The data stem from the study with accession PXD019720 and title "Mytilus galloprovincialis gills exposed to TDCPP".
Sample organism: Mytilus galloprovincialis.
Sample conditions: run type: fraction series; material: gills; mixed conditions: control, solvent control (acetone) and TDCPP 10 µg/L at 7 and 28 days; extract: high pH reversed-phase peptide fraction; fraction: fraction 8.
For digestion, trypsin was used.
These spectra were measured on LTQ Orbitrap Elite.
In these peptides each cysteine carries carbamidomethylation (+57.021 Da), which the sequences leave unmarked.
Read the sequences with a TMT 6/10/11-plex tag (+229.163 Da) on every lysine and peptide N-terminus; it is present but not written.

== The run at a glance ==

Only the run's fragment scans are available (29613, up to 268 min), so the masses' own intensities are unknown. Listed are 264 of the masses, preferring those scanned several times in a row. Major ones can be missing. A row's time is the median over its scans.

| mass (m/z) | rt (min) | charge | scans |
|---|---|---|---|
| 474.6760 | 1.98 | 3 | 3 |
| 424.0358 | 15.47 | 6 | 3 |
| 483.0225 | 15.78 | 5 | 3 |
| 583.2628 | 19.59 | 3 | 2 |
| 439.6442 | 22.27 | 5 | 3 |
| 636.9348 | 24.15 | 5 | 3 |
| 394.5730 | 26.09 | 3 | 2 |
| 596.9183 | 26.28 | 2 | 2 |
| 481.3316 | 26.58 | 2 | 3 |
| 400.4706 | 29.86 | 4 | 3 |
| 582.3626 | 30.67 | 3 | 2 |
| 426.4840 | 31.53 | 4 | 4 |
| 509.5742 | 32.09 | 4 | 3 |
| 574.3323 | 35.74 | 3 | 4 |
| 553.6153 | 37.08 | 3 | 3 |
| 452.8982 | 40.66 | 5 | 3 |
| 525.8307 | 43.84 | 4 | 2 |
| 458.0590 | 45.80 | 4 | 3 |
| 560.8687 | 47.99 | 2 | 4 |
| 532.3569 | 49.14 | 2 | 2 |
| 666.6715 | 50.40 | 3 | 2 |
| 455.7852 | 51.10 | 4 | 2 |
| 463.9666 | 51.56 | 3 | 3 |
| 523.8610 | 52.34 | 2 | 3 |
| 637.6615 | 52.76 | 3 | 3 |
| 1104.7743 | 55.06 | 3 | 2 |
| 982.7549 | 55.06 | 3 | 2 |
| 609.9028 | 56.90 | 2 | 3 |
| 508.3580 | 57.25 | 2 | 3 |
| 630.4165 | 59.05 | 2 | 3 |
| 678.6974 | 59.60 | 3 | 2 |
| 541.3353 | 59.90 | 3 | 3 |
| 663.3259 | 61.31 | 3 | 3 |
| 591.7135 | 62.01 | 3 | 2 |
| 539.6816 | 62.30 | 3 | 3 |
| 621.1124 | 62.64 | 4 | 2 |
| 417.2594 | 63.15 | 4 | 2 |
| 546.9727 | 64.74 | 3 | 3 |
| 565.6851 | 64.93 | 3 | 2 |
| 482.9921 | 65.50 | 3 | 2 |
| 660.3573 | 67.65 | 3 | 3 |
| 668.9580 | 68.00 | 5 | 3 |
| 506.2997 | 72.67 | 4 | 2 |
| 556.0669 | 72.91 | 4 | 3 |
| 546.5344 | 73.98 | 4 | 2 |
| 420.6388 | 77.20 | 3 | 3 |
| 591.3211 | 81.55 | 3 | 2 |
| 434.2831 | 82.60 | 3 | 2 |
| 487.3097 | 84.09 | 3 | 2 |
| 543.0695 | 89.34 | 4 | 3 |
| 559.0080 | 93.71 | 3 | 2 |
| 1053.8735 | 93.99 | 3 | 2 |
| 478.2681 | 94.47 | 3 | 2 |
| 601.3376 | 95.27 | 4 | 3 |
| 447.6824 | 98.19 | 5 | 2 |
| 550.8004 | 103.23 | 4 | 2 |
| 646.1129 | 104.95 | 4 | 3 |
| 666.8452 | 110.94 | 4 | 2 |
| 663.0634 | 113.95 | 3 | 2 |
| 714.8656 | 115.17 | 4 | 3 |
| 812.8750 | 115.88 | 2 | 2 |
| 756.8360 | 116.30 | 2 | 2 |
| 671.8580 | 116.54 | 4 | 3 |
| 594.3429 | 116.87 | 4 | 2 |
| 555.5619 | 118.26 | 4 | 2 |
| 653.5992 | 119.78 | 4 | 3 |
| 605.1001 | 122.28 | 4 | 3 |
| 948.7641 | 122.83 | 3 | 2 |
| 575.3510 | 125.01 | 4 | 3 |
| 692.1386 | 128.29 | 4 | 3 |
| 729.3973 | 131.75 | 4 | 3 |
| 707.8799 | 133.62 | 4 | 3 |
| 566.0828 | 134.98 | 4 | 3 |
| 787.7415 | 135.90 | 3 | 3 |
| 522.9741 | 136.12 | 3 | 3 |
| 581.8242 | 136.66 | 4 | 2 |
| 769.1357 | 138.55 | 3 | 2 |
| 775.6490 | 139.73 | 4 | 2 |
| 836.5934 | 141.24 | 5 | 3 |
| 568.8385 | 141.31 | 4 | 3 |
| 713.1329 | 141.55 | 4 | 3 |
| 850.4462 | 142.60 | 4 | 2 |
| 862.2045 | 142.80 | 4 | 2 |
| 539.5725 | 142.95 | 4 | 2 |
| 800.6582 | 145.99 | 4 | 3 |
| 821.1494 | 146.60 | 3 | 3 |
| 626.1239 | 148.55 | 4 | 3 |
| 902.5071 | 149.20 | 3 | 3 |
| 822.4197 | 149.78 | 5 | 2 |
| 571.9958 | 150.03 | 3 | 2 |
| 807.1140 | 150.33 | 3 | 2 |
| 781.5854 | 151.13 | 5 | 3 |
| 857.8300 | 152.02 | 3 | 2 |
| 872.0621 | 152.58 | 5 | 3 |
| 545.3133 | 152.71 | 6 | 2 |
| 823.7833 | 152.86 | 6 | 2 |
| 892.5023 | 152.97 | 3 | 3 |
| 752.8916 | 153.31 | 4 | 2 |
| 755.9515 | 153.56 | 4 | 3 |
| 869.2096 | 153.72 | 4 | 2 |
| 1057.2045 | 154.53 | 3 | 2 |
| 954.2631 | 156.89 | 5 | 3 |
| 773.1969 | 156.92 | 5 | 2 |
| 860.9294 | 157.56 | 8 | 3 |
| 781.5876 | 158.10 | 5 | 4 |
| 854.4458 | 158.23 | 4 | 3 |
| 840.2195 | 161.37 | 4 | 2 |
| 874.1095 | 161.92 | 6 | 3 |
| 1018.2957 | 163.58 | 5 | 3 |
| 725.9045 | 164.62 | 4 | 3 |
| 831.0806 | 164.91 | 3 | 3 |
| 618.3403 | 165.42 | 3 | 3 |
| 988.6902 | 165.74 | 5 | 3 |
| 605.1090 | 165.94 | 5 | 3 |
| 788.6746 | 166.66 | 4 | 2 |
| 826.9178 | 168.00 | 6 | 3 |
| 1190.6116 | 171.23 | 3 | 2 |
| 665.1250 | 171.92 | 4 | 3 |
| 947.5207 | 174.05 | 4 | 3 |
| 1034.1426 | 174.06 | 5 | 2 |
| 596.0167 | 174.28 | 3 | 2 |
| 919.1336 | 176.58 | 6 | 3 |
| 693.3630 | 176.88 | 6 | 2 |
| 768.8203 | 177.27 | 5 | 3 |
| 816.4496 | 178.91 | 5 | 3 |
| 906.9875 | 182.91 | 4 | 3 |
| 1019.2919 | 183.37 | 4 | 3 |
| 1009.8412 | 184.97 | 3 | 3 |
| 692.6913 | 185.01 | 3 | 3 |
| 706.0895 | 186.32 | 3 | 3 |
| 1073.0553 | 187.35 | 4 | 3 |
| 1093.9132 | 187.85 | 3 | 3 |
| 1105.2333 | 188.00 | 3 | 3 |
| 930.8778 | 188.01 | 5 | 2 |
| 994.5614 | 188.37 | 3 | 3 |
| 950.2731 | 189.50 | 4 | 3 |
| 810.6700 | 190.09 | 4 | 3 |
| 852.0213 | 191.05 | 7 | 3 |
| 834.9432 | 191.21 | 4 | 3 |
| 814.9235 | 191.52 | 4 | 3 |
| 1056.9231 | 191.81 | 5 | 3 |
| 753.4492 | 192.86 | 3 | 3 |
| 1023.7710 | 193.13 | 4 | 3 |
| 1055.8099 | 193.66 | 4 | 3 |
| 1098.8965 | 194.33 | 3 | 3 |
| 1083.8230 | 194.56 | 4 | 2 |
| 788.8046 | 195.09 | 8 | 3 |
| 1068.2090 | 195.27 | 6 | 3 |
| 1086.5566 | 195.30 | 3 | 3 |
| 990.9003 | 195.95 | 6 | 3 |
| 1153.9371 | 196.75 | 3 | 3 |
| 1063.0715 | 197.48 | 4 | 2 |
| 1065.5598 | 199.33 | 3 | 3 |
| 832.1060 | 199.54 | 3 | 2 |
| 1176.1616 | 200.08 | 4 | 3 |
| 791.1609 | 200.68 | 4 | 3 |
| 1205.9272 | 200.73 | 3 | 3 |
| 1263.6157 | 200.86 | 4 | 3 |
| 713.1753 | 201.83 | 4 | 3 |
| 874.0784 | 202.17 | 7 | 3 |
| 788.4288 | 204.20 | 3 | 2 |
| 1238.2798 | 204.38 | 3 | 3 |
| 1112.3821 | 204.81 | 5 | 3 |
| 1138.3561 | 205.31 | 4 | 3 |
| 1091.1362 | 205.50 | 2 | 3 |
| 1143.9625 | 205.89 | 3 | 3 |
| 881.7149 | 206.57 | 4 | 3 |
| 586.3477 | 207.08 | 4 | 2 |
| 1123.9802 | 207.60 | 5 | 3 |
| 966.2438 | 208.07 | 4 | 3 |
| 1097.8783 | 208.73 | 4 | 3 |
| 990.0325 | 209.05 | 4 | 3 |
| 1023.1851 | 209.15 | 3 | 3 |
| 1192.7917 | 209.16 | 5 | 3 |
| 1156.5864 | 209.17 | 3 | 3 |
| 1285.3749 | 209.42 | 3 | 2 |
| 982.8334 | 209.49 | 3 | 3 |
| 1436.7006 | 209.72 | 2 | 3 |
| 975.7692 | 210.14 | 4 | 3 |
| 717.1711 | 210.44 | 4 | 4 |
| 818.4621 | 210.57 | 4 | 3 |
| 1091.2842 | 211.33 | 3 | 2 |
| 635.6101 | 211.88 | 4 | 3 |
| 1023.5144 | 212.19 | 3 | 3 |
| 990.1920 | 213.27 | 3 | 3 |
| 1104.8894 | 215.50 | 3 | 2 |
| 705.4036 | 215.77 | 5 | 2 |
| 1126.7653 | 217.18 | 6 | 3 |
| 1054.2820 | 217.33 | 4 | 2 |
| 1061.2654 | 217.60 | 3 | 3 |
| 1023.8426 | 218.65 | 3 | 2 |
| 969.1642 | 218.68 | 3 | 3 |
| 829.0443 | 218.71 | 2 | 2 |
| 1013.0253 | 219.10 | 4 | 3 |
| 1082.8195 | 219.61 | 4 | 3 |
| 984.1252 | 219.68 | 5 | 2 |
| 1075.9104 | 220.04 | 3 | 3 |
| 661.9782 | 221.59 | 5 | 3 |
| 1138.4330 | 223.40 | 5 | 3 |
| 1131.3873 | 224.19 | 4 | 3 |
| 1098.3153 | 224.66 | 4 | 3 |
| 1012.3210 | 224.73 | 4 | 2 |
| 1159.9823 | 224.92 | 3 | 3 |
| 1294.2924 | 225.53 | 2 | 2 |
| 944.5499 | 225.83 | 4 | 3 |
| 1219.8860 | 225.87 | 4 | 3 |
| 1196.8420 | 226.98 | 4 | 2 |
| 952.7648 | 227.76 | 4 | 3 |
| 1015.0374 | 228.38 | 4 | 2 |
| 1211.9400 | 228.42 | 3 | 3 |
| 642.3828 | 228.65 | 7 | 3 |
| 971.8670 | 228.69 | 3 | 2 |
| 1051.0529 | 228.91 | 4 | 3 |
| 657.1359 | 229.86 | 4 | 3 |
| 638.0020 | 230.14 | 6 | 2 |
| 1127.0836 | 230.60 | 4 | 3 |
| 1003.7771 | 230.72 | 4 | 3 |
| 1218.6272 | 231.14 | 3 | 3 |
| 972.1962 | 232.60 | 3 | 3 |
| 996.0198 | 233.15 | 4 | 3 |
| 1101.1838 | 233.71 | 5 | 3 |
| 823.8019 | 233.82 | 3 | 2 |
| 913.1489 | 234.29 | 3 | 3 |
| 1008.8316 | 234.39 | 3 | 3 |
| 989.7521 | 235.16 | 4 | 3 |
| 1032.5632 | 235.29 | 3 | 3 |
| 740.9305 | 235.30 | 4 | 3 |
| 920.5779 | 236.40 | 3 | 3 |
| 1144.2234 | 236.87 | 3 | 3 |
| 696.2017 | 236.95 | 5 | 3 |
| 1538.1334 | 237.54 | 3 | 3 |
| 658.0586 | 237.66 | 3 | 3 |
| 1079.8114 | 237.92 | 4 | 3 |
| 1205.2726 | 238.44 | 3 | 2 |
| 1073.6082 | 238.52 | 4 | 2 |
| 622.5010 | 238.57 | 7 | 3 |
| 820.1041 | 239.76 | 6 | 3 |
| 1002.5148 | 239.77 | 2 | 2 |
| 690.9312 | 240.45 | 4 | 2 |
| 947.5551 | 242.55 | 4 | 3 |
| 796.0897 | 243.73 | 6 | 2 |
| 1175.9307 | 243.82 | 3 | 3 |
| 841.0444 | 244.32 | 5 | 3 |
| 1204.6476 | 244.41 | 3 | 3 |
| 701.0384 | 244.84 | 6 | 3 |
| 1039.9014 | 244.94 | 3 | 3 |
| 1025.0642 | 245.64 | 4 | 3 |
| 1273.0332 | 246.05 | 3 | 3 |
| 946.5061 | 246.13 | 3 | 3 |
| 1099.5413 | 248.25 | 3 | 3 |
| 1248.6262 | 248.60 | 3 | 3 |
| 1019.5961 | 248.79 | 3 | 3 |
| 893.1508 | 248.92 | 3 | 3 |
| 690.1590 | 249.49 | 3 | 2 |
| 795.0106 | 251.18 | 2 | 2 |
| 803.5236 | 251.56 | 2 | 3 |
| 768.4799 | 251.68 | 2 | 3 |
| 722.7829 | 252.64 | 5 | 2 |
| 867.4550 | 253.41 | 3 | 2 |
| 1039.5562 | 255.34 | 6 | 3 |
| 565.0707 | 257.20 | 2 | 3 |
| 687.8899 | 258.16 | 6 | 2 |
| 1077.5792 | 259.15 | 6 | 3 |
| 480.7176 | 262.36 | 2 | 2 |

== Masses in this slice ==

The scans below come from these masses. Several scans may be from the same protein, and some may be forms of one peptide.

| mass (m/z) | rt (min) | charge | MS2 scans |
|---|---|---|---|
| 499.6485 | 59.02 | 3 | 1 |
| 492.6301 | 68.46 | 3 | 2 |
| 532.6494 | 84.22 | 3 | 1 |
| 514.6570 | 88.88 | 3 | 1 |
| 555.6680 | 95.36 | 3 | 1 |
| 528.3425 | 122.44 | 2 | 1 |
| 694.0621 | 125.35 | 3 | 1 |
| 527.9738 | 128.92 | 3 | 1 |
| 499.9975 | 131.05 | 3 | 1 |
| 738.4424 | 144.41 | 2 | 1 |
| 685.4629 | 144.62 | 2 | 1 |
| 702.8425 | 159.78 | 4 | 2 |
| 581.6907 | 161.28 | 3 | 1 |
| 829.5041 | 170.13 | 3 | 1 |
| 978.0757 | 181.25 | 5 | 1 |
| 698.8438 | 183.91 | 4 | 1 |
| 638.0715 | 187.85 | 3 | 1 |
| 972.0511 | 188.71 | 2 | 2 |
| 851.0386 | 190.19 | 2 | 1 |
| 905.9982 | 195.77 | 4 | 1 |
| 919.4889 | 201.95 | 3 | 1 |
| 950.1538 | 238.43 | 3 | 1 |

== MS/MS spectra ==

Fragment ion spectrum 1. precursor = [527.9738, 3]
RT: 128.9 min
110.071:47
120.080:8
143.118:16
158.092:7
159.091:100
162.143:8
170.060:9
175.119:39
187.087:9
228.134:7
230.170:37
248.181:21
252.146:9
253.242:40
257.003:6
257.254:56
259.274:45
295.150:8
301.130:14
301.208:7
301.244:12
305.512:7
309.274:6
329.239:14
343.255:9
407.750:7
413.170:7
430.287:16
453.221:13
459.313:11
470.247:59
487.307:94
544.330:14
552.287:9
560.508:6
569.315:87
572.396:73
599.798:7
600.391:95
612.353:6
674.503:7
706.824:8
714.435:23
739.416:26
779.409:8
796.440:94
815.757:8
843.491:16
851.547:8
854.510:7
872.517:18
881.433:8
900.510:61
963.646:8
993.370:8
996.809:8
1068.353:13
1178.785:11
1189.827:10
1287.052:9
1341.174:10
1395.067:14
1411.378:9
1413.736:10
Fragment assignments: [(175.12, "y(1)"), (470.25, "y(4)"), (569.32, "y(5)"), (739.42, "y(7)"), (796.44, "y(8)"), (329.24, "b(1)"), (430.29, "b(2)"), (487.31, "b(3)"), (600.39, "b(4)"), (843.49, "b(6)"), (900.51, "b(7)"), (158.09, "y(1)-NH3"), (295.15, "y(2)-NH3"), (453.22, "y(4)-NH3"), (552.29, "y(5)-NH3"), (779.41, "y(8)-NH3"), (301.24, "a(1)"), (459.31, "a(3)"), (572.40, "a(4)"), (872.52, "a(7)"), (228.13, "int. GGI"), (301.13, "int. WGG"), (110.07, "immonium H"), (159.09, "immonium W"), (230.17, "intact tag")]
Sequence: VTGIWGGIVGTHR
P(correct): 99%

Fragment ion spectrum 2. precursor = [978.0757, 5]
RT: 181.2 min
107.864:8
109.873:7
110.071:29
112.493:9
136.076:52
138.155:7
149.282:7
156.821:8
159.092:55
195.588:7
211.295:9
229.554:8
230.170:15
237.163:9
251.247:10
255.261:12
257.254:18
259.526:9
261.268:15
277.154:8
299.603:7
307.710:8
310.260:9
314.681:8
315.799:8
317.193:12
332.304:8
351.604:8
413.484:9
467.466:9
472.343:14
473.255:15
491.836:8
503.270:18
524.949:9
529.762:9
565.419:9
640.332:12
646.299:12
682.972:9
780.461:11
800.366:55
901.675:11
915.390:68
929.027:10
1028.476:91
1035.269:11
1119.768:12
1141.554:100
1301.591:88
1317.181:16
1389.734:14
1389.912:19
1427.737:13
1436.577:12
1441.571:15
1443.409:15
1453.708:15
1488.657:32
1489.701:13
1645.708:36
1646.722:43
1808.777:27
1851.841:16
Fragment assignments: [(317.19, "y(3)"), (503.27, "y(4)"), (640.33, "y(5)"), (800.37, "y(6)"), (915.39, "y(7)"), (1028.48, "y(8)"), (1141.55, "y(9)"), (1301.59, "y(10)"), (1645.71, "y(13)"), (1808.78, "y(14)"), (473.26, "b(3)"), (277.15, "int. YI"), (110.07, "immonium H"), (136.08, "immonium Y"), (159.09, "immonium W"), (230.17, "intact tag"), (1646.72, "y(13) iso1")]
Sequence: GADYKPGQSFTPGTNQHSWNAVYIYGTWCLIDCHWAAR
P(correct): 90%

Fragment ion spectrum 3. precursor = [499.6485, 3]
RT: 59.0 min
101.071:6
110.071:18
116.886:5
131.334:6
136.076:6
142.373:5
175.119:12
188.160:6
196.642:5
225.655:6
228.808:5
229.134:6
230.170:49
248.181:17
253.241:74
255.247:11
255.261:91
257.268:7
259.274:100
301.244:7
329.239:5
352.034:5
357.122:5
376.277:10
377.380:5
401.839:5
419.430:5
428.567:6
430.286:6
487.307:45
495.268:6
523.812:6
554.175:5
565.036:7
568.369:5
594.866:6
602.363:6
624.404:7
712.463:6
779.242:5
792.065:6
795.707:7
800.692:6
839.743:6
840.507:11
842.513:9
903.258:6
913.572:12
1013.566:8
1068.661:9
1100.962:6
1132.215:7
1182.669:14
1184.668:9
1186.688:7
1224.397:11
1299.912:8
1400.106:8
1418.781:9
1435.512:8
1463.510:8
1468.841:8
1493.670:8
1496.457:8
Fragment assignments: [(175.12, "y(1)"), (913.57, "y(6)"), (329.24, "b(1)"), (430.29, "b(2)"), (487.31, "b(3)"), (301.24, "a(1)"), (230.17, "intact tag")]
Sequence: VTGPPANVKR
P(correct): 90%

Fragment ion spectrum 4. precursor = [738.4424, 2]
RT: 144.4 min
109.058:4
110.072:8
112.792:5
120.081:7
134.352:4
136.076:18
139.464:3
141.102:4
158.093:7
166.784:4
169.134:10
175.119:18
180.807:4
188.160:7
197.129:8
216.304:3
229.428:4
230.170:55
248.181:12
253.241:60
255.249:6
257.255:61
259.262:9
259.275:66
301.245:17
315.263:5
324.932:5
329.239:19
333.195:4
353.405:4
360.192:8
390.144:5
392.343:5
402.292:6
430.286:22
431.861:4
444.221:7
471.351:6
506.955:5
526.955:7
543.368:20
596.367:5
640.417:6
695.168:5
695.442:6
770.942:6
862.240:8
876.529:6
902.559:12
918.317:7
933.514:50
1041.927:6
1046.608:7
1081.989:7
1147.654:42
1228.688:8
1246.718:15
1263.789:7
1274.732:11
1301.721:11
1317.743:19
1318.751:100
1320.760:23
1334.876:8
Fragment assignments: [(175.12, "y(1)"), (933.51, "y(8)"), (1046.61, "y(9)"), (1147.65, "y(10)"), (329.24, "b(1)"), (430.29, "b(2)"), (543.37, "b(3)"), (640.42, "b(4)"), (902.56, "b(6)"), (158.09, "y(1)-NH3"), (444.22, "y(4)-NH3"), (360.19, "y(6)-H2O++"), (301.25, "a(1)"), (402.29, "a(2)"), (136.08, "immonium Y"), (230.17, "intact tag")]
Sequence: VTLPVYLNATR
P(correct): 99%

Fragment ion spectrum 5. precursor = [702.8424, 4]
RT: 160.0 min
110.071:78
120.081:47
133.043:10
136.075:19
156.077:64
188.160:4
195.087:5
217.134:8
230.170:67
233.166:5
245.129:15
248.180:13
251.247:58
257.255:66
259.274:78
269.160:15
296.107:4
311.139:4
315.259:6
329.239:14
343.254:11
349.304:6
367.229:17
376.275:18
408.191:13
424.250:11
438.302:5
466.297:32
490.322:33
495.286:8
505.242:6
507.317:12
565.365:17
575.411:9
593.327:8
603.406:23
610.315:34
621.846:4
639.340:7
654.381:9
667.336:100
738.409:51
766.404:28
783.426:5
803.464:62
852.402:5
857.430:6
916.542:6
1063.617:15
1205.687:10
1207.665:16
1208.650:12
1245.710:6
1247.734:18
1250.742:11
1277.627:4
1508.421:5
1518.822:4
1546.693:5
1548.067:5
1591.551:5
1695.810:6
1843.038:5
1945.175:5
Fragment assignments: [(156.08, "y(1)"), (269.16, "y(2)"), (852.40, "y(7)"), (367.23, "b(1)"), (424.25, "b(2)"), (495.29, "b(3)"), (610.32, "b(4)"), (667.34, "b(5)"), (766.40, "b(6)"), (639.34, "a(5)"), (738.41, "a(6)"), (408.19, "int. PFY"), (505.24, "int. PPFY"), (110.07, "immonium H"), (120.08, "immonium F"), (136.08, "immonium Y"), (230.17, "intact tag")]
Sequence: HGADGVPPFYIHTM(ox)STFTGFMLH
P(correct): 85%

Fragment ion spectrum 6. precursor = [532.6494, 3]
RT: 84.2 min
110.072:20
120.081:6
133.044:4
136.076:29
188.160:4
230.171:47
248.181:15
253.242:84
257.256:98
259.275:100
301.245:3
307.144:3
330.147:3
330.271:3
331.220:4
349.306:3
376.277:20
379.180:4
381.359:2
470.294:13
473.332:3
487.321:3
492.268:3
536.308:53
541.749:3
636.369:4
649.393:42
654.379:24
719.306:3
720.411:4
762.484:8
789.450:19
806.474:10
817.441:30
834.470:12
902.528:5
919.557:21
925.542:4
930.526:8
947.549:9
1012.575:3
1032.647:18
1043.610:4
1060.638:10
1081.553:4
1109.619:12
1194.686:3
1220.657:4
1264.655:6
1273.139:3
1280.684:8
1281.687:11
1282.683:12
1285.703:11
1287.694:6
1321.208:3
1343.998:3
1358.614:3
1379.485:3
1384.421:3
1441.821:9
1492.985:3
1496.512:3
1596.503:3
Fragment assignments: [(376.28, "y(1)"), (536.31, "y(2)"), (649.39, "y(3)"), (762.48, "y(4)"), (925.54, "y(5)"), (1012.58, "y(6)"), (1109.62, "y(7)"), (331.22, "b(1)"), (487.32, "b(2)"), (834.47, "b(5)"), (947.55, "b(6)"), (1060.64, "b(7)"), (470.29, "b(2)-NH3"), (654.38, "b(4)-NH3"), (817.44, "b(5)-NH3"), (930.53, "b(6)-NH3"), (1043.61, "b(7)-NH3"), (806.47, "a(5)"), (919.56, "a(6)"), (1032.65, "a(7)"), (133.04, "immonium C(cam)"), (136.08, "immonium Y"), (230.17, "intact tag")]
Sequence: TRPSYILCK
P(correct): 99%

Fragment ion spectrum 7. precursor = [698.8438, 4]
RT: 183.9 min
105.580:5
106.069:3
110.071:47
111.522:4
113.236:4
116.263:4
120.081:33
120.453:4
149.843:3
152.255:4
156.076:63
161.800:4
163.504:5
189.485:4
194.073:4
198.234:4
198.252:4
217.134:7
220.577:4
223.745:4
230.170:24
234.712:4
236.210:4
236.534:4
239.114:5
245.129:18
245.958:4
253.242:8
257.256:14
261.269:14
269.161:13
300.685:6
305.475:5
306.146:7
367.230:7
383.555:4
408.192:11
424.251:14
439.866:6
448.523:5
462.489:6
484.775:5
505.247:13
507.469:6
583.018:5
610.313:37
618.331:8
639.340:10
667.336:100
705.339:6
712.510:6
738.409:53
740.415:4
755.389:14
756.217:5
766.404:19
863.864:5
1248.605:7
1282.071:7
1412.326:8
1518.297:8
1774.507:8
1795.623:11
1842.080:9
Compared with scan 5, the neutral mass is about 15.99 Da lighter. Shared peaks include scan 5's b(1), b(2), b(4), b(5), b(6), y(1) and y(2).
Fragment assignments: [(156.08, "y(1)"), (269.16, "y(2)"), (705.34, "y(6)"), (367.23, "b(1)"), (424.25, "b(2)"), (610.31, "b(4)"), (667.34, "b(5)"), (766.40, "b(6)"), (639.34, "a(5)"), (738.41, "a(6)"), (217.13, "int. PF-CO"), (239.11, "int. HT"), (245.13, "int. PF"), (306.15, "int. FTG"), (408.19, "int. PFY"), (505.25, "int. PPFY"), (618.33, "int. PPFYI"), (755.39, "int. PPFYIH"), (110.07, "immonium H"), (120.08, "immonium F"), (230.17, "intact tag")]
Sequence: HGADGVPPFYIHTMSTFTGFMLH
P(correct): 90%

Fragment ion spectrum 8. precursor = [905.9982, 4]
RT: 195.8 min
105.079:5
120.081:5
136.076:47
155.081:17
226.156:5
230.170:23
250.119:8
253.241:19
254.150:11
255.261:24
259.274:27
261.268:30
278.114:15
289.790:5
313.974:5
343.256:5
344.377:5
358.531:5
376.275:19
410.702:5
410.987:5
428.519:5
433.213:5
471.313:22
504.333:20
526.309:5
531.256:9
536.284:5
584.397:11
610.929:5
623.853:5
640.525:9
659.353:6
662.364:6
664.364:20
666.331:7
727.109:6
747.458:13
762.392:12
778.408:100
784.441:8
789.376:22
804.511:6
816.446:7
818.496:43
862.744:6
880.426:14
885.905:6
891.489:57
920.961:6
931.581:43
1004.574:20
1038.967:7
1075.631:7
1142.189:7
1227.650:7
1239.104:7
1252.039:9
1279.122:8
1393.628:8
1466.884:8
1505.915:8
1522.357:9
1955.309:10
Fragment assignments: [(376.28, "y(1)"), (504.33, "y(2)"), (664.36, "y(3)"), (778.41, "y(4)"), (891.49, "y(5)"), (1004.57, "y(6)"), (343.26, "b(1)"), (471.31, "b(2)"), (584.40, "b(3)"), (747.46, "b(4)"), (818.50, "b(5)"), (931.58, "b(6)"), (155.08, "int. PG"), (250.12, "int. YN-CO"), (254.15, "int. PGV"), (278.11, "int. YN"), (531.26, "int. PGVYN"), (136.08, "immonium Y"), (230.17, "intact tag")]
Sequence: LQLYAIPARDPSQQLPGVYNYLINCQK
P(correct): 99%

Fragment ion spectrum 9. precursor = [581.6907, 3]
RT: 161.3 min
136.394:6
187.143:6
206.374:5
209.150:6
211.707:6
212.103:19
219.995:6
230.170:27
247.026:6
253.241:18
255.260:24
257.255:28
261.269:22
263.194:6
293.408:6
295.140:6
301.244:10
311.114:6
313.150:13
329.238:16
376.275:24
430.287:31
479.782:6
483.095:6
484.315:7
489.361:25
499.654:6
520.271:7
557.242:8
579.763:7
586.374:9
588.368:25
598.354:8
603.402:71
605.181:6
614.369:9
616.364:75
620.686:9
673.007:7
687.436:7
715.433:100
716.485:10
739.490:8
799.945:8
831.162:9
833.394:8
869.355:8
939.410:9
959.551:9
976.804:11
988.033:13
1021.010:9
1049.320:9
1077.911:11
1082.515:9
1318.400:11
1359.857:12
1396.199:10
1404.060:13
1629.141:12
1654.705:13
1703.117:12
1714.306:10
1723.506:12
Fragment assignments: [(376.28, "y(1)"), (489.36, "y(2)"), (603.40, "y(3)"), (716.49, "y(4)"), (329.24, "b(1)"), (430.29, "b(2)"), (616.36, "b(3)"), (715.43, "b(4)"), (586.37, "y(3)-NH3"), (598.35, "b(3)-H2O"), (301.24, "a(1)"), (588.37, "a(3)"), (687.44, "a(4)"), (212.10, "int. PN"), (295.14, "int. PNT-H2O"), (313.15, "int. PNT"), (230.17, "intact tag")]
Sequence: VTWVPNTINLK
P(correct): 99%

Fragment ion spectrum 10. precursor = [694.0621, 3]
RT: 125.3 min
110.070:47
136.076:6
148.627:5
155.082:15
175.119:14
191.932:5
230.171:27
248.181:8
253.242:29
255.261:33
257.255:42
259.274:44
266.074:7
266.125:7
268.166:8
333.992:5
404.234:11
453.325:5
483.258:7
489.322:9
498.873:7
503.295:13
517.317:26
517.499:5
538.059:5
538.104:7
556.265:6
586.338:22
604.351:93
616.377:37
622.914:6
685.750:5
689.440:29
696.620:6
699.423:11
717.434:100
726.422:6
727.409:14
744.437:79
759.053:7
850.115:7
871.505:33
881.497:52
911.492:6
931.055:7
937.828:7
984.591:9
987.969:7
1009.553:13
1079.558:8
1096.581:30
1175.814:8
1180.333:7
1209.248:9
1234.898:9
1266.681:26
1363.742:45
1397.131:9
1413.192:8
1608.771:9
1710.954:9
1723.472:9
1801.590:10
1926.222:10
Fragment assignments: [(175.12, "y(1)"), (503.30, "y(5)"), (616.38, "y(6)"), (744.44, "y(7)"), (881.50, "y(8)"), (1009.55, "y(9)"), (1096.58, "y(10)"), (1266.68, "y(12)"), (1363.74, "y(13)"), (404.23, "b(2)"), (517.32, "b(3)"), (604.35, "b(4)"), (717.43, "b(5)"), (871.51, "b(7)"), (984.59, "b(8)"), (726.42, "y(7)-H2O"), (727.41, "y(7)-NH3"), (1079.56, "y(10)-NH3"), (586.34, "b(4)-H2O"), (699.42, "b(5)-H2O"), (489.32, "a(3)"), (689.44, "a(5)"), (155.08, "int. PG"), (266.13, "int. QH"), (268.17, "int. IPG"), (483.26, "int. PGLSQ"), (110.07, "immonium H"), (230.17, "intact tag")]
Sequence: SSISIPGLSQHQLASVAR
P(correct): 99%

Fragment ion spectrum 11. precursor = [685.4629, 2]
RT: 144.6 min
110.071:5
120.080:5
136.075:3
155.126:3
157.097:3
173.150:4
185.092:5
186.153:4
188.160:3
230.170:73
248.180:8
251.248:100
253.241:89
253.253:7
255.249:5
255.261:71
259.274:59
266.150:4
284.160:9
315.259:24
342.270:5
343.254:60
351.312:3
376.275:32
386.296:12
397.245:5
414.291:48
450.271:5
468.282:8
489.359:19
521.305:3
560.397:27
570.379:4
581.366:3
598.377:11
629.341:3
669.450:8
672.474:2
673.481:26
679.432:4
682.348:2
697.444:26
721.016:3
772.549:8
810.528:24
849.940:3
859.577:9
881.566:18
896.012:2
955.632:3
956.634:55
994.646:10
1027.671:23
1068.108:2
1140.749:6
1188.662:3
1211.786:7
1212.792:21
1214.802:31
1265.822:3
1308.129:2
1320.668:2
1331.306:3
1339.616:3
Fragment assignments: [(376.28, "y(1)"), (489.36, "y(2)"), (560.40, "y(3)"), (673.48, "y(4)"), (772.55, "y(5)"), (859.58, "y(6)"), (956.63, "y(7)"), (1027.67, "y(8)"), (343.25, "b(1)"), (414.29, "b(2)"), (598.38, "b(4)"), (697.44, "b(5)"), (810.53, "b(6)"), (881.57, "b(7)"), (994.65, "b(8)"), (679.43, "b(5)-H2O"), (315.26, "a(1)"), (386.30, "a(2)"), (570.38, "a(4)"), (669.45, "a(5)"), (157.10, "int. PS-CO"), (185.09, "int. PS"), (266.15, "int. PSV-H2O"), (284.16, "int. PSV"), (397.25, "int. PSVL"), (468.28, "int. PSVLA"), (581.37, "int. PSVLAI"), (230.17, "intact tag")]
Sequence: LAPSVLAIK
P(correct): 99%

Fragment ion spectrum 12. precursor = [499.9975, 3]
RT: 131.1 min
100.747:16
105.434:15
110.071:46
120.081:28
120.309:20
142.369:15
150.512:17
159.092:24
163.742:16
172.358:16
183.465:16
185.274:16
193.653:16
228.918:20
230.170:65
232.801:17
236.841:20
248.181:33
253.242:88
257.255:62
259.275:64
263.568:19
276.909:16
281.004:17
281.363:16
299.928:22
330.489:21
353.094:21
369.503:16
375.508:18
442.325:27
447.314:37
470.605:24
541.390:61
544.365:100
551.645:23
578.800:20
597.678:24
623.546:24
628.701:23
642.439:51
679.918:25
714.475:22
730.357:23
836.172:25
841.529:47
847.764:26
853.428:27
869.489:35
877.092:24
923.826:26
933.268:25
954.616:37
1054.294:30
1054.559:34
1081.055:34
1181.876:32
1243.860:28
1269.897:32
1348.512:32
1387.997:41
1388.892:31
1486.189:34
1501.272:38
Fragment assignments: [(447.31, "y(2)"), (544.37, "y(3)"), (442.33, "b(2)"), (541.39, "b(3)"), (642.44, "b(4)"), (841.53, "b(6)"), (954.62, "b(7)"), (230.17, "intact tag")]
Sequence: VLVTAQLPAK
P(correct): 99%

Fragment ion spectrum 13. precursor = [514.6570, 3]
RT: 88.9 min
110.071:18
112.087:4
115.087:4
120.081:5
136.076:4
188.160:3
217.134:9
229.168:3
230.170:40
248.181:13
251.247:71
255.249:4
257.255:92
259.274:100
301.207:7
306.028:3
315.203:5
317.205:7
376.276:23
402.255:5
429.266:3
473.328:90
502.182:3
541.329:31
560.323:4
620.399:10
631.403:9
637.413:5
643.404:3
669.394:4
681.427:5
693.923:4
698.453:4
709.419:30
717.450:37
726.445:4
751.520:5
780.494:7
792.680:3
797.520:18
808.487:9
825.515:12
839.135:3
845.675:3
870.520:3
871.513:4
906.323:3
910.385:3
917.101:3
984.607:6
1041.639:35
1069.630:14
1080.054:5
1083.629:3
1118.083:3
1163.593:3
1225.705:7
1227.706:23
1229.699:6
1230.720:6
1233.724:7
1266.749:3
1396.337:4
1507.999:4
Fragment assignments: [(376.28, "y(1)"), (473.33, "y(2)"), (620.40, "y(3)"), (717.45, "y(4)"), (984.61, "y(7)"), (301.21, "b(1)"), (402.26, "b(2)"), (726.45, "b(5)"), (825.52, "b(6)"), (1069.63, "b(8)"), (541.33, "b(3)-NH3"), (709.42, "b(5)-NH3"), (808.49, "b(6)-NH3"), (698.45, "a(5)"), (797.52, "a(6)"), (1041.64, "a(8)"), (112.09, "immonium R-NH3"), (120.08, "immonium F"), (230.17, "intact tag")]
Sequence: ATRPAVPFPK
P(correct): 99%

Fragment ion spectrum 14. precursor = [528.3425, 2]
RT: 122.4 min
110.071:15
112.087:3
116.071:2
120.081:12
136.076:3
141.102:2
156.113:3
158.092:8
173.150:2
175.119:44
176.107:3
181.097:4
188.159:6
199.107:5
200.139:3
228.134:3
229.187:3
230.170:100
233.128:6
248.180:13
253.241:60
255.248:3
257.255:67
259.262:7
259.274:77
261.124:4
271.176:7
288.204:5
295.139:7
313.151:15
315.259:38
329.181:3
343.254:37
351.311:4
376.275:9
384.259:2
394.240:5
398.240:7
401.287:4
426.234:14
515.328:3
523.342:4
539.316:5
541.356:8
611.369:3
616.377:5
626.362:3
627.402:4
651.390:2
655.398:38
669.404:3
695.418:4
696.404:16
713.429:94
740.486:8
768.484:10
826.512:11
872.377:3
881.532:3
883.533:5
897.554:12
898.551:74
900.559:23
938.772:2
Fragment assignments: [(175.12, "y(1)"), (288.20, "y(2)"), (401.29, "y(3)"), (515.33, "y(4)"), (616.38, "y(5)"), (713.43, "y(6)"), (343.25, "b(1)"), (541.36, "b(3)"), (655.40, "b(4)"), (768.48, "b(5)"), (158.09, "y(1)-NH3"), (271.18, "y(2)-NH3"), (384.26, "y(3)-NH3"), (695.42, "y(6)-H2O"), (696.40, "y(6)-NH3"), (523.34, "b(3)-H2O"), (315.26, "a(1)"), (627.40, "a(4)"), (740.49, "a(5)"), (295.14, "int. PTN-H2O"), (313.15, "int. PTN"), (329.18, "int. TNL"), (426.23, "int. PTNL"), (539.32, "int. PTNLL"), (112.09, "immonium R-NH3"), (230.17, "intact tag")]
Sequence: IPTNLLR
P(correct): 90%

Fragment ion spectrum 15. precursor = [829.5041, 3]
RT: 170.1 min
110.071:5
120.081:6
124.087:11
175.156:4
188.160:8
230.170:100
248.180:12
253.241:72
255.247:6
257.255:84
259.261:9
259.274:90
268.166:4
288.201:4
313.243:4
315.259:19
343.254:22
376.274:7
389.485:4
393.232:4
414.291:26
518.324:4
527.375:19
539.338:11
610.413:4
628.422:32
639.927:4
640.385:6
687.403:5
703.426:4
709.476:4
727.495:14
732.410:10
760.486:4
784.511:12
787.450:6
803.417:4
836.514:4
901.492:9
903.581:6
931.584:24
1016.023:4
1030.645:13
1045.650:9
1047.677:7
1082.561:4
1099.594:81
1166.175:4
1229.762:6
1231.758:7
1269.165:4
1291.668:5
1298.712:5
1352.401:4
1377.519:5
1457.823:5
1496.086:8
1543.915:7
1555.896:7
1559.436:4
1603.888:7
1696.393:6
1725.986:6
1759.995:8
Fragment assignments: [(376.27, "y(1)"), (539.34, "y(2)"), (640.39, "y(3)"), (787.45, "y(4)"), (901.49, "y(5)"), (1099.59, "y(7)"), (1760.00, "y(11)"), (343.25, "b(1)"), (414.29, "b(2)"), (527.38, "b(3)"), (628.42, "b(4)"), (727.50, "b(5)"), (784.51, "b(6)"), (931.58, "b(7)"), (1030.65, "b(8)"), (1082.56, "y(7)-NH3"), (610.41, "b(4)-H2O"), (709.48, "b(5)-H2O"), (315.26, "a(1)"), (903.58, "a(7)"), (120.08, "immonium F"), (230.17, "intact tag")]
Sequence: IALTVGFVKPTNFTYK
P(correct): 99%

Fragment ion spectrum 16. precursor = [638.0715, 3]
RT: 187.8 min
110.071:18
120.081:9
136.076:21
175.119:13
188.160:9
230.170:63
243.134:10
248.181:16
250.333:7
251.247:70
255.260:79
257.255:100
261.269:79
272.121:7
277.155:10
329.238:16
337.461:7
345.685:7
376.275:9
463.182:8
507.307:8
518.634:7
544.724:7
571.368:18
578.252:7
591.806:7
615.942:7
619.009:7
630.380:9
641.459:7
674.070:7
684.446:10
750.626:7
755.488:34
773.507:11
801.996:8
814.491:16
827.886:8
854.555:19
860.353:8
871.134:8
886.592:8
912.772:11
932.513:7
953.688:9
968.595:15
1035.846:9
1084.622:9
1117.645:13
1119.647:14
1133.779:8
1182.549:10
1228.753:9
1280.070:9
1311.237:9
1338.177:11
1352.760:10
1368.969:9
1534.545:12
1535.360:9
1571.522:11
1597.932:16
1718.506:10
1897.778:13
Fragment assignments: [(376.28, "y(1)"), (1228.75, "y(9)"), (329.24, "b(1)"), (571.37, "b(3)"), (684.45, "b(4)"), (755.49, "b(5)"), (854.56, "b(6)"), (968.60, "b(7)"), (630.38, "y(3)-NH3"), (814.49, "y(5)-NH3"), (230.17, "intact tag")]
Sequence: VLELAVNLALDRK
P(correct): 99%

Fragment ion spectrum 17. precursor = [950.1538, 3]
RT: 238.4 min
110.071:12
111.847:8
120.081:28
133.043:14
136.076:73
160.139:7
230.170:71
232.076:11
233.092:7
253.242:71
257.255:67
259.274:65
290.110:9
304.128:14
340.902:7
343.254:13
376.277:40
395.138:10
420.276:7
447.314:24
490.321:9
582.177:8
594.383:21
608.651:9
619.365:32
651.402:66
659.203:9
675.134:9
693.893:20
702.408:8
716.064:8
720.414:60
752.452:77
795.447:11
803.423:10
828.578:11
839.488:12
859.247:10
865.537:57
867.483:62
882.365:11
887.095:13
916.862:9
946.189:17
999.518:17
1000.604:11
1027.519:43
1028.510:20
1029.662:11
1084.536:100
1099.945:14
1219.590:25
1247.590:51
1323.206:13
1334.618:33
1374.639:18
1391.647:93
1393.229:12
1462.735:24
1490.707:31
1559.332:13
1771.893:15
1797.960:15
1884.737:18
Fragment assignments: [(376.28, "y(1)"), (447.31, "y(2)"), (594.38, "y(3)"), (651.40, "y(4)"), (752.45, "y(5)"), (865.54, "y(6)"), (343.25, "b(1)"), (490.32, "b(2)"), (619.37, "b(3)"), (720.41, "b(4)"), (867.48, "b(5)"), (1027.52, "b(6)"), (1084.54, "b(7)"), (1247.59, "b(8)"), (1391.65, "b(10)"), (1490.71, "b(11)"), (702.41, "b(4)-H2O"), (839.49, "a(5)"), (999.52, "a(6)"), (1462.74, "a(11)"), (232.08, "int. CA"), (395.14, "int. YCA"), (120.08, "immonium F"), (133.04, "immonium C(cam)"), (136.08, "immonium Y"), (230.17, "intact tag")]
Sequence: IFETFCGYSGVYCAVLTGFAK
P(correct): 99%

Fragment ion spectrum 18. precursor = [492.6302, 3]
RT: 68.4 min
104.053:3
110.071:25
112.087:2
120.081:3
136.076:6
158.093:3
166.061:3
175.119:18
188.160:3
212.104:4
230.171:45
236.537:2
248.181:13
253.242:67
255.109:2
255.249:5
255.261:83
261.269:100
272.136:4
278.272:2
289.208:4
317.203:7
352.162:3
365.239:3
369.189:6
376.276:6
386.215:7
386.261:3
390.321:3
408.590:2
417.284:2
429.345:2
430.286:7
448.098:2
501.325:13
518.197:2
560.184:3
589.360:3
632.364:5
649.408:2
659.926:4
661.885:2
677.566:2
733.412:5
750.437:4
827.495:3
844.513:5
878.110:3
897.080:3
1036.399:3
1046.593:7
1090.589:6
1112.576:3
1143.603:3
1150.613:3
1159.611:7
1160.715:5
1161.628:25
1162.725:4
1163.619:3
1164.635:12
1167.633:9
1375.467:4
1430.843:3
Fragment assignments: [(175.12, "y(1)"), (386.22, "y(3)"), (844.51, "y(5)"), (1046.59, "y(7)"), (317.20, "b(1)"), (430.29, "b(2)"), (501.33, "b(3)"), (632.36, "b(4)"), (733.41, "b(5)"), (158.09, "y(1)-NH3"), (272.14, "y(2)-NH3"), (369.19, "y(3)-NH3"), (827.50, "y(5)-NH3"), (289.21, "a(1)"), (104.05, "immonium M"), (112.09, "immonium R-NH3"), (230.17, "intact tag")]
Sequence: SLAMTKPNR
P(correct): 99%

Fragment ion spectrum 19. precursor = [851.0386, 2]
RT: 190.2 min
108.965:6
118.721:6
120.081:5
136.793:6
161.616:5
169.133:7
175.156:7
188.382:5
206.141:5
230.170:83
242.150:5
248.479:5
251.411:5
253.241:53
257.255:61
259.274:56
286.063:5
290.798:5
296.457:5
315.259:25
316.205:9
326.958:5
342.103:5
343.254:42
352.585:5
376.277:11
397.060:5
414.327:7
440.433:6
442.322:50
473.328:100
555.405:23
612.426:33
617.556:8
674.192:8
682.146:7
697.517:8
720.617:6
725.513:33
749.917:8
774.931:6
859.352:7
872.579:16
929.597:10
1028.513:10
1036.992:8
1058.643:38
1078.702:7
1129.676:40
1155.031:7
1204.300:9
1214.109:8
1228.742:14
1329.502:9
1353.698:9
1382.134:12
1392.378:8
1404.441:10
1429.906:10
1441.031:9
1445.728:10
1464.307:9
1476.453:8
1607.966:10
Fragment assignments: none
Sequence: no confident match

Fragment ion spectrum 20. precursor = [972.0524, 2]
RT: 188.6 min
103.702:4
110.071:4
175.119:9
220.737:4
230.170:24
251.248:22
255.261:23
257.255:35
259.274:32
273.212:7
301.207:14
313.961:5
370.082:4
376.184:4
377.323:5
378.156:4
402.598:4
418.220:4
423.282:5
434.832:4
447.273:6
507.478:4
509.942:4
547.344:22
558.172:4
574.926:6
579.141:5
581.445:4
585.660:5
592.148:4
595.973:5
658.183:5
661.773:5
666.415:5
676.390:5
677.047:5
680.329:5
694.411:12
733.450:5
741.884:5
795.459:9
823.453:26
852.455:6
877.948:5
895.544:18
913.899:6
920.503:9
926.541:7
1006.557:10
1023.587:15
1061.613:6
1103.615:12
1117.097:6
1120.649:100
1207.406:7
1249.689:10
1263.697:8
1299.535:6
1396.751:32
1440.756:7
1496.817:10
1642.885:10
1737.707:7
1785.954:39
Fragment assignments: [(175.12, "y(1)"), (926.54, "y(9)"), (1023.59, "y(10)"), (1120.65, "y(11)"), (1249.69, "y(12)"), (1396.75, "y(13)"), (1642.89, "y(15)"), (301.21, "b(1)"), (547.34, "b(3)"), (694.41, "b(4)"), (823.45, "b(5)"), (920.50, "b(6)"), (1006.56, "y(10)-NH3"), (1103.62, "y(11)-NH3"), (273.21, "a(1)"), (666.42, "a(4)"), (795.46, "a(5)"), (376.18, "int. VFE"), (230.17, "intact tag")]
Sequence: AFVFEPPPGVSANLLR
P(correct): 90%

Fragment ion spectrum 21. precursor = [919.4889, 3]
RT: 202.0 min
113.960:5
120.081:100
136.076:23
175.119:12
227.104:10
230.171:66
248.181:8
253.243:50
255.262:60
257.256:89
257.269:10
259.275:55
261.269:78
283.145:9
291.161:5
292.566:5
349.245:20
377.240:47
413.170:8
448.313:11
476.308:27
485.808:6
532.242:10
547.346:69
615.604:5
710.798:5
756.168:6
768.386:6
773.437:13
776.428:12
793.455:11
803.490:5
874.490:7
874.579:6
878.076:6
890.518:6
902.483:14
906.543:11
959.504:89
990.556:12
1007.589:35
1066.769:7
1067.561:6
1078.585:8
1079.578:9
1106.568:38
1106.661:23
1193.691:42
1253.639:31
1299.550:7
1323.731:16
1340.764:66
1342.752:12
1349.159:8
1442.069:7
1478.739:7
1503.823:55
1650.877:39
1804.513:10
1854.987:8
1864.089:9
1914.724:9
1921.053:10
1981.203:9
Fragment assignments: [(175.12, "y(1)"), (793.46, "y(4)"), (906.54, "y(5)"), (1007.59, "y(6)"), (1106.66, "y(7)"), (1193.69, "y(8)"), (1340.76, "y(9)"), (1503.82, "y(10)"), (1650.88, "y(11)"), (1854.99, "y(13)"), (377.24, "b(1)"), (476.31, "b(2)"), (547.35, "b(3)"), (773.44, "b(5)"), (902.48, "b(6)"), (959.50, "b(7)"), (1106.57, "b(8)"), (1253.64, "b(9)"), (776.43, "y(4)-NH3"), (990.56, "y(6)-NH3"), (1323.73, "y(9)-NH3"), (349.25, "a(1)"), (448.31, "a(2)"), (874.49, "a(6)"), (1078.59, "a(8)"), (227.10, "int. PE"), (413.17, "int. PEEG"), (120.08, "immonium F"), (136.08, "immonium Y"), (230.17, "intact tag")]
Sequence: FVAPEEGFFYFSVTICTKR
P(correct): 99%

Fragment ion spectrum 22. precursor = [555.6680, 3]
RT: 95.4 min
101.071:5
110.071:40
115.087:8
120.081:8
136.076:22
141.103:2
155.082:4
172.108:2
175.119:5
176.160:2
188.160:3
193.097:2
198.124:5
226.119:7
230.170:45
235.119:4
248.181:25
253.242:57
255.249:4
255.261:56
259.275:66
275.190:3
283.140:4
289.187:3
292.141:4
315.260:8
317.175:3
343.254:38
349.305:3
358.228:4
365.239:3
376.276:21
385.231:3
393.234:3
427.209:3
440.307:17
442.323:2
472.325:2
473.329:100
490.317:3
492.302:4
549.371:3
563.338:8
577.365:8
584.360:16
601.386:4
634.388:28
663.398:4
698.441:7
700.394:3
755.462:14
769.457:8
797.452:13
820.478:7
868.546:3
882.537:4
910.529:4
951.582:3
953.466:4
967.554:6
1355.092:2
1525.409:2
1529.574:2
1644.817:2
Fragment assignments: [(376.28, "y(1)"), (473.33, "y(2)"), (601.39, "y(3)"), (698.44, "y(4)"), (755.46, "y(5)"), (868.55, "y(6)"), (343.25, "b(1)"), (440.31, "b(2)"), (577.37, "b(3)"), (289.19, "b(3)++"), (634.39, "b(4)"), (797.45, "b(5)"), (910.53, "b(6)"), (967.55, "b(7)"), (584.36, "y(3)-NH3"), (315.26, "a(1)"), (549.37, "a(3)"), (769.46, "a(5)"), (882.54, "a(6)"), (155.08, "int. GP"), (198.12, "int. PQ-CO"), (226.12, "int. PQ"), (235.12, "int. PH"), (283.14, "int. GPQ"), (292.14, "int. PHG"), (101.07, "immonium Q"), (110.07, "immonium H"), (136.08, "immonium Y"), (230.17, "intact tag")]
Sequence: LPHGYLGPQPK
P(correct): 99%

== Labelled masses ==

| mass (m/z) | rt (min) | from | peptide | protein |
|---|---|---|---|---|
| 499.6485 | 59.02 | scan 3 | VTGPPANVKR | K Homology domain-containing protein (A0A8B6CAW3) |
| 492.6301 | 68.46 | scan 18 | SLAMTKPNR | Dynein heavy chain 1, cytosolic (A0A8B6BRE7) |
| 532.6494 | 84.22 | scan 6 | TRPSYILCK | Transglutaminase-like domain-containing protein (A0A8B6H439) |
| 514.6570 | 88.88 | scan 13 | ATRPAVPFPK | Transglutaminase-like domain-containing protein (A0A8B6H439) |
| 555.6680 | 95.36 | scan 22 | LPHGYLGPQPK | Transglutaminase-like domain-containing protein (A0A8B6H439) |
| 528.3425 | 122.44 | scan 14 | IPTNLLR | Dynein heavy chain 1, cytosolic (A0A8B6BRE7) |
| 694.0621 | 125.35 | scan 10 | SSISIPGLSQHQLASVAR | Dynein heavy chain 1, cytosolic (A0A8B6BRE7) |
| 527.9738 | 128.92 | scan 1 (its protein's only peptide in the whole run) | VTGIWGGIVGTHR | Protein quiver (A0A8B6E6S8) (rests on one peptide) |
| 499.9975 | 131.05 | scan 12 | VLVTAQLPAK | Transglutaminase-like domain-containing protein (A0A8B6H439) |
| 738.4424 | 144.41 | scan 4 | VTLPVYLNATR | Dynein heavy chain 1, cytosolic (A0A8B6BRE7) |
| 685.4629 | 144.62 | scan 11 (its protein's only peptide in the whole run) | LAPSVLAIK | B box-type domain-containing protein (A0A8B6GPE8) (rests on one peptide) |
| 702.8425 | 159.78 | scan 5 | HGADGVPPFYIHTM(ox)STFTGFMLH | C1q domain-containing protein (A0A8B6BQU4) |
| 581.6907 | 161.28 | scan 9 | VTWVPNTINLK | Ig-like domain-containing protein (A0A8B6F7C7) |
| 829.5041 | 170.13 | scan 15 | IALTVGFVKPTNFTYK | Transglutaminase-like domain-containing protein (A0A8B6H439) |
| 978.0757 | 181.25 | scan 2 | GADYKPGQSFTPGTNQHSWNAVYIYGTWCLIDCHWAAR | Transglutaminase-like domain-containing protein (A0A8B6H439) |
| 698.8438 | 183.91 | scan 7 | HGADGVPPFYIHTMSTFTGFMLH | C1q domain-containing protein (A0A8B6BQU4) |
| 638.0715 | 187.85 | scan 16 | VLELAVNLALDRK | Programmed cell death protein 4 (A0A8B6GZ77) |
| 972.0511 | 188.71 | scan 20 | AFVFEPPPGVSANLLR | Dynein heavy chain 1, cytosolic (A0A8B6BRE7) |
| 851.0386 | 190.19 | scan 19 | unassigned | - |
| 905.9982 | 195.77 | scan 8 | LQLYAIPARDPSQQLPGVYNYLINCQK | Transglutaminase-like domain-containing protein (A0A8B6H439) |
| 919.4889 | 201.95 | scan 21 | FVAPEEGFFYFSVTICTKR | C1q domain-containing protein (A0A8B6BQU4) |
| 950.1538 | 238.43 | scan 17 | IFETFCGYSGVYCAVLTGFAK | Transglutaminase-like domain-containing protein (A0A8B6H439) |

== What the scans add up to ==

- Scans 2, 6, 8, 12, 13, 15, 17 and 22: 8 peptides of Transglutaminase-like domain-containing protein (MGAL_10B086807, A0A8B6H439). These scans cover residues 119-139, 265-280, 402-410, 434-443, 751-788, 1091-1101 and 1176-1212 of its 1306 residues.
- Scans 4, 10, 14, 18 and 20: 5 peptides of Dynein heavy chain 1, cytosolic (MGAL_10B028898, A0A8B6BRE7). These scans cover residues 133-141, 2012-2029, 2233-2239, 2243-2258 and 2710-2720 of its 2755 residues.
- Scans 5, 7 and 21: 2 peptides of C1q domain-containing protein (MGAL_10B028338, A0A8B6BQU4). These scans cover residues 146-164 and 213-235 of its 235 residues.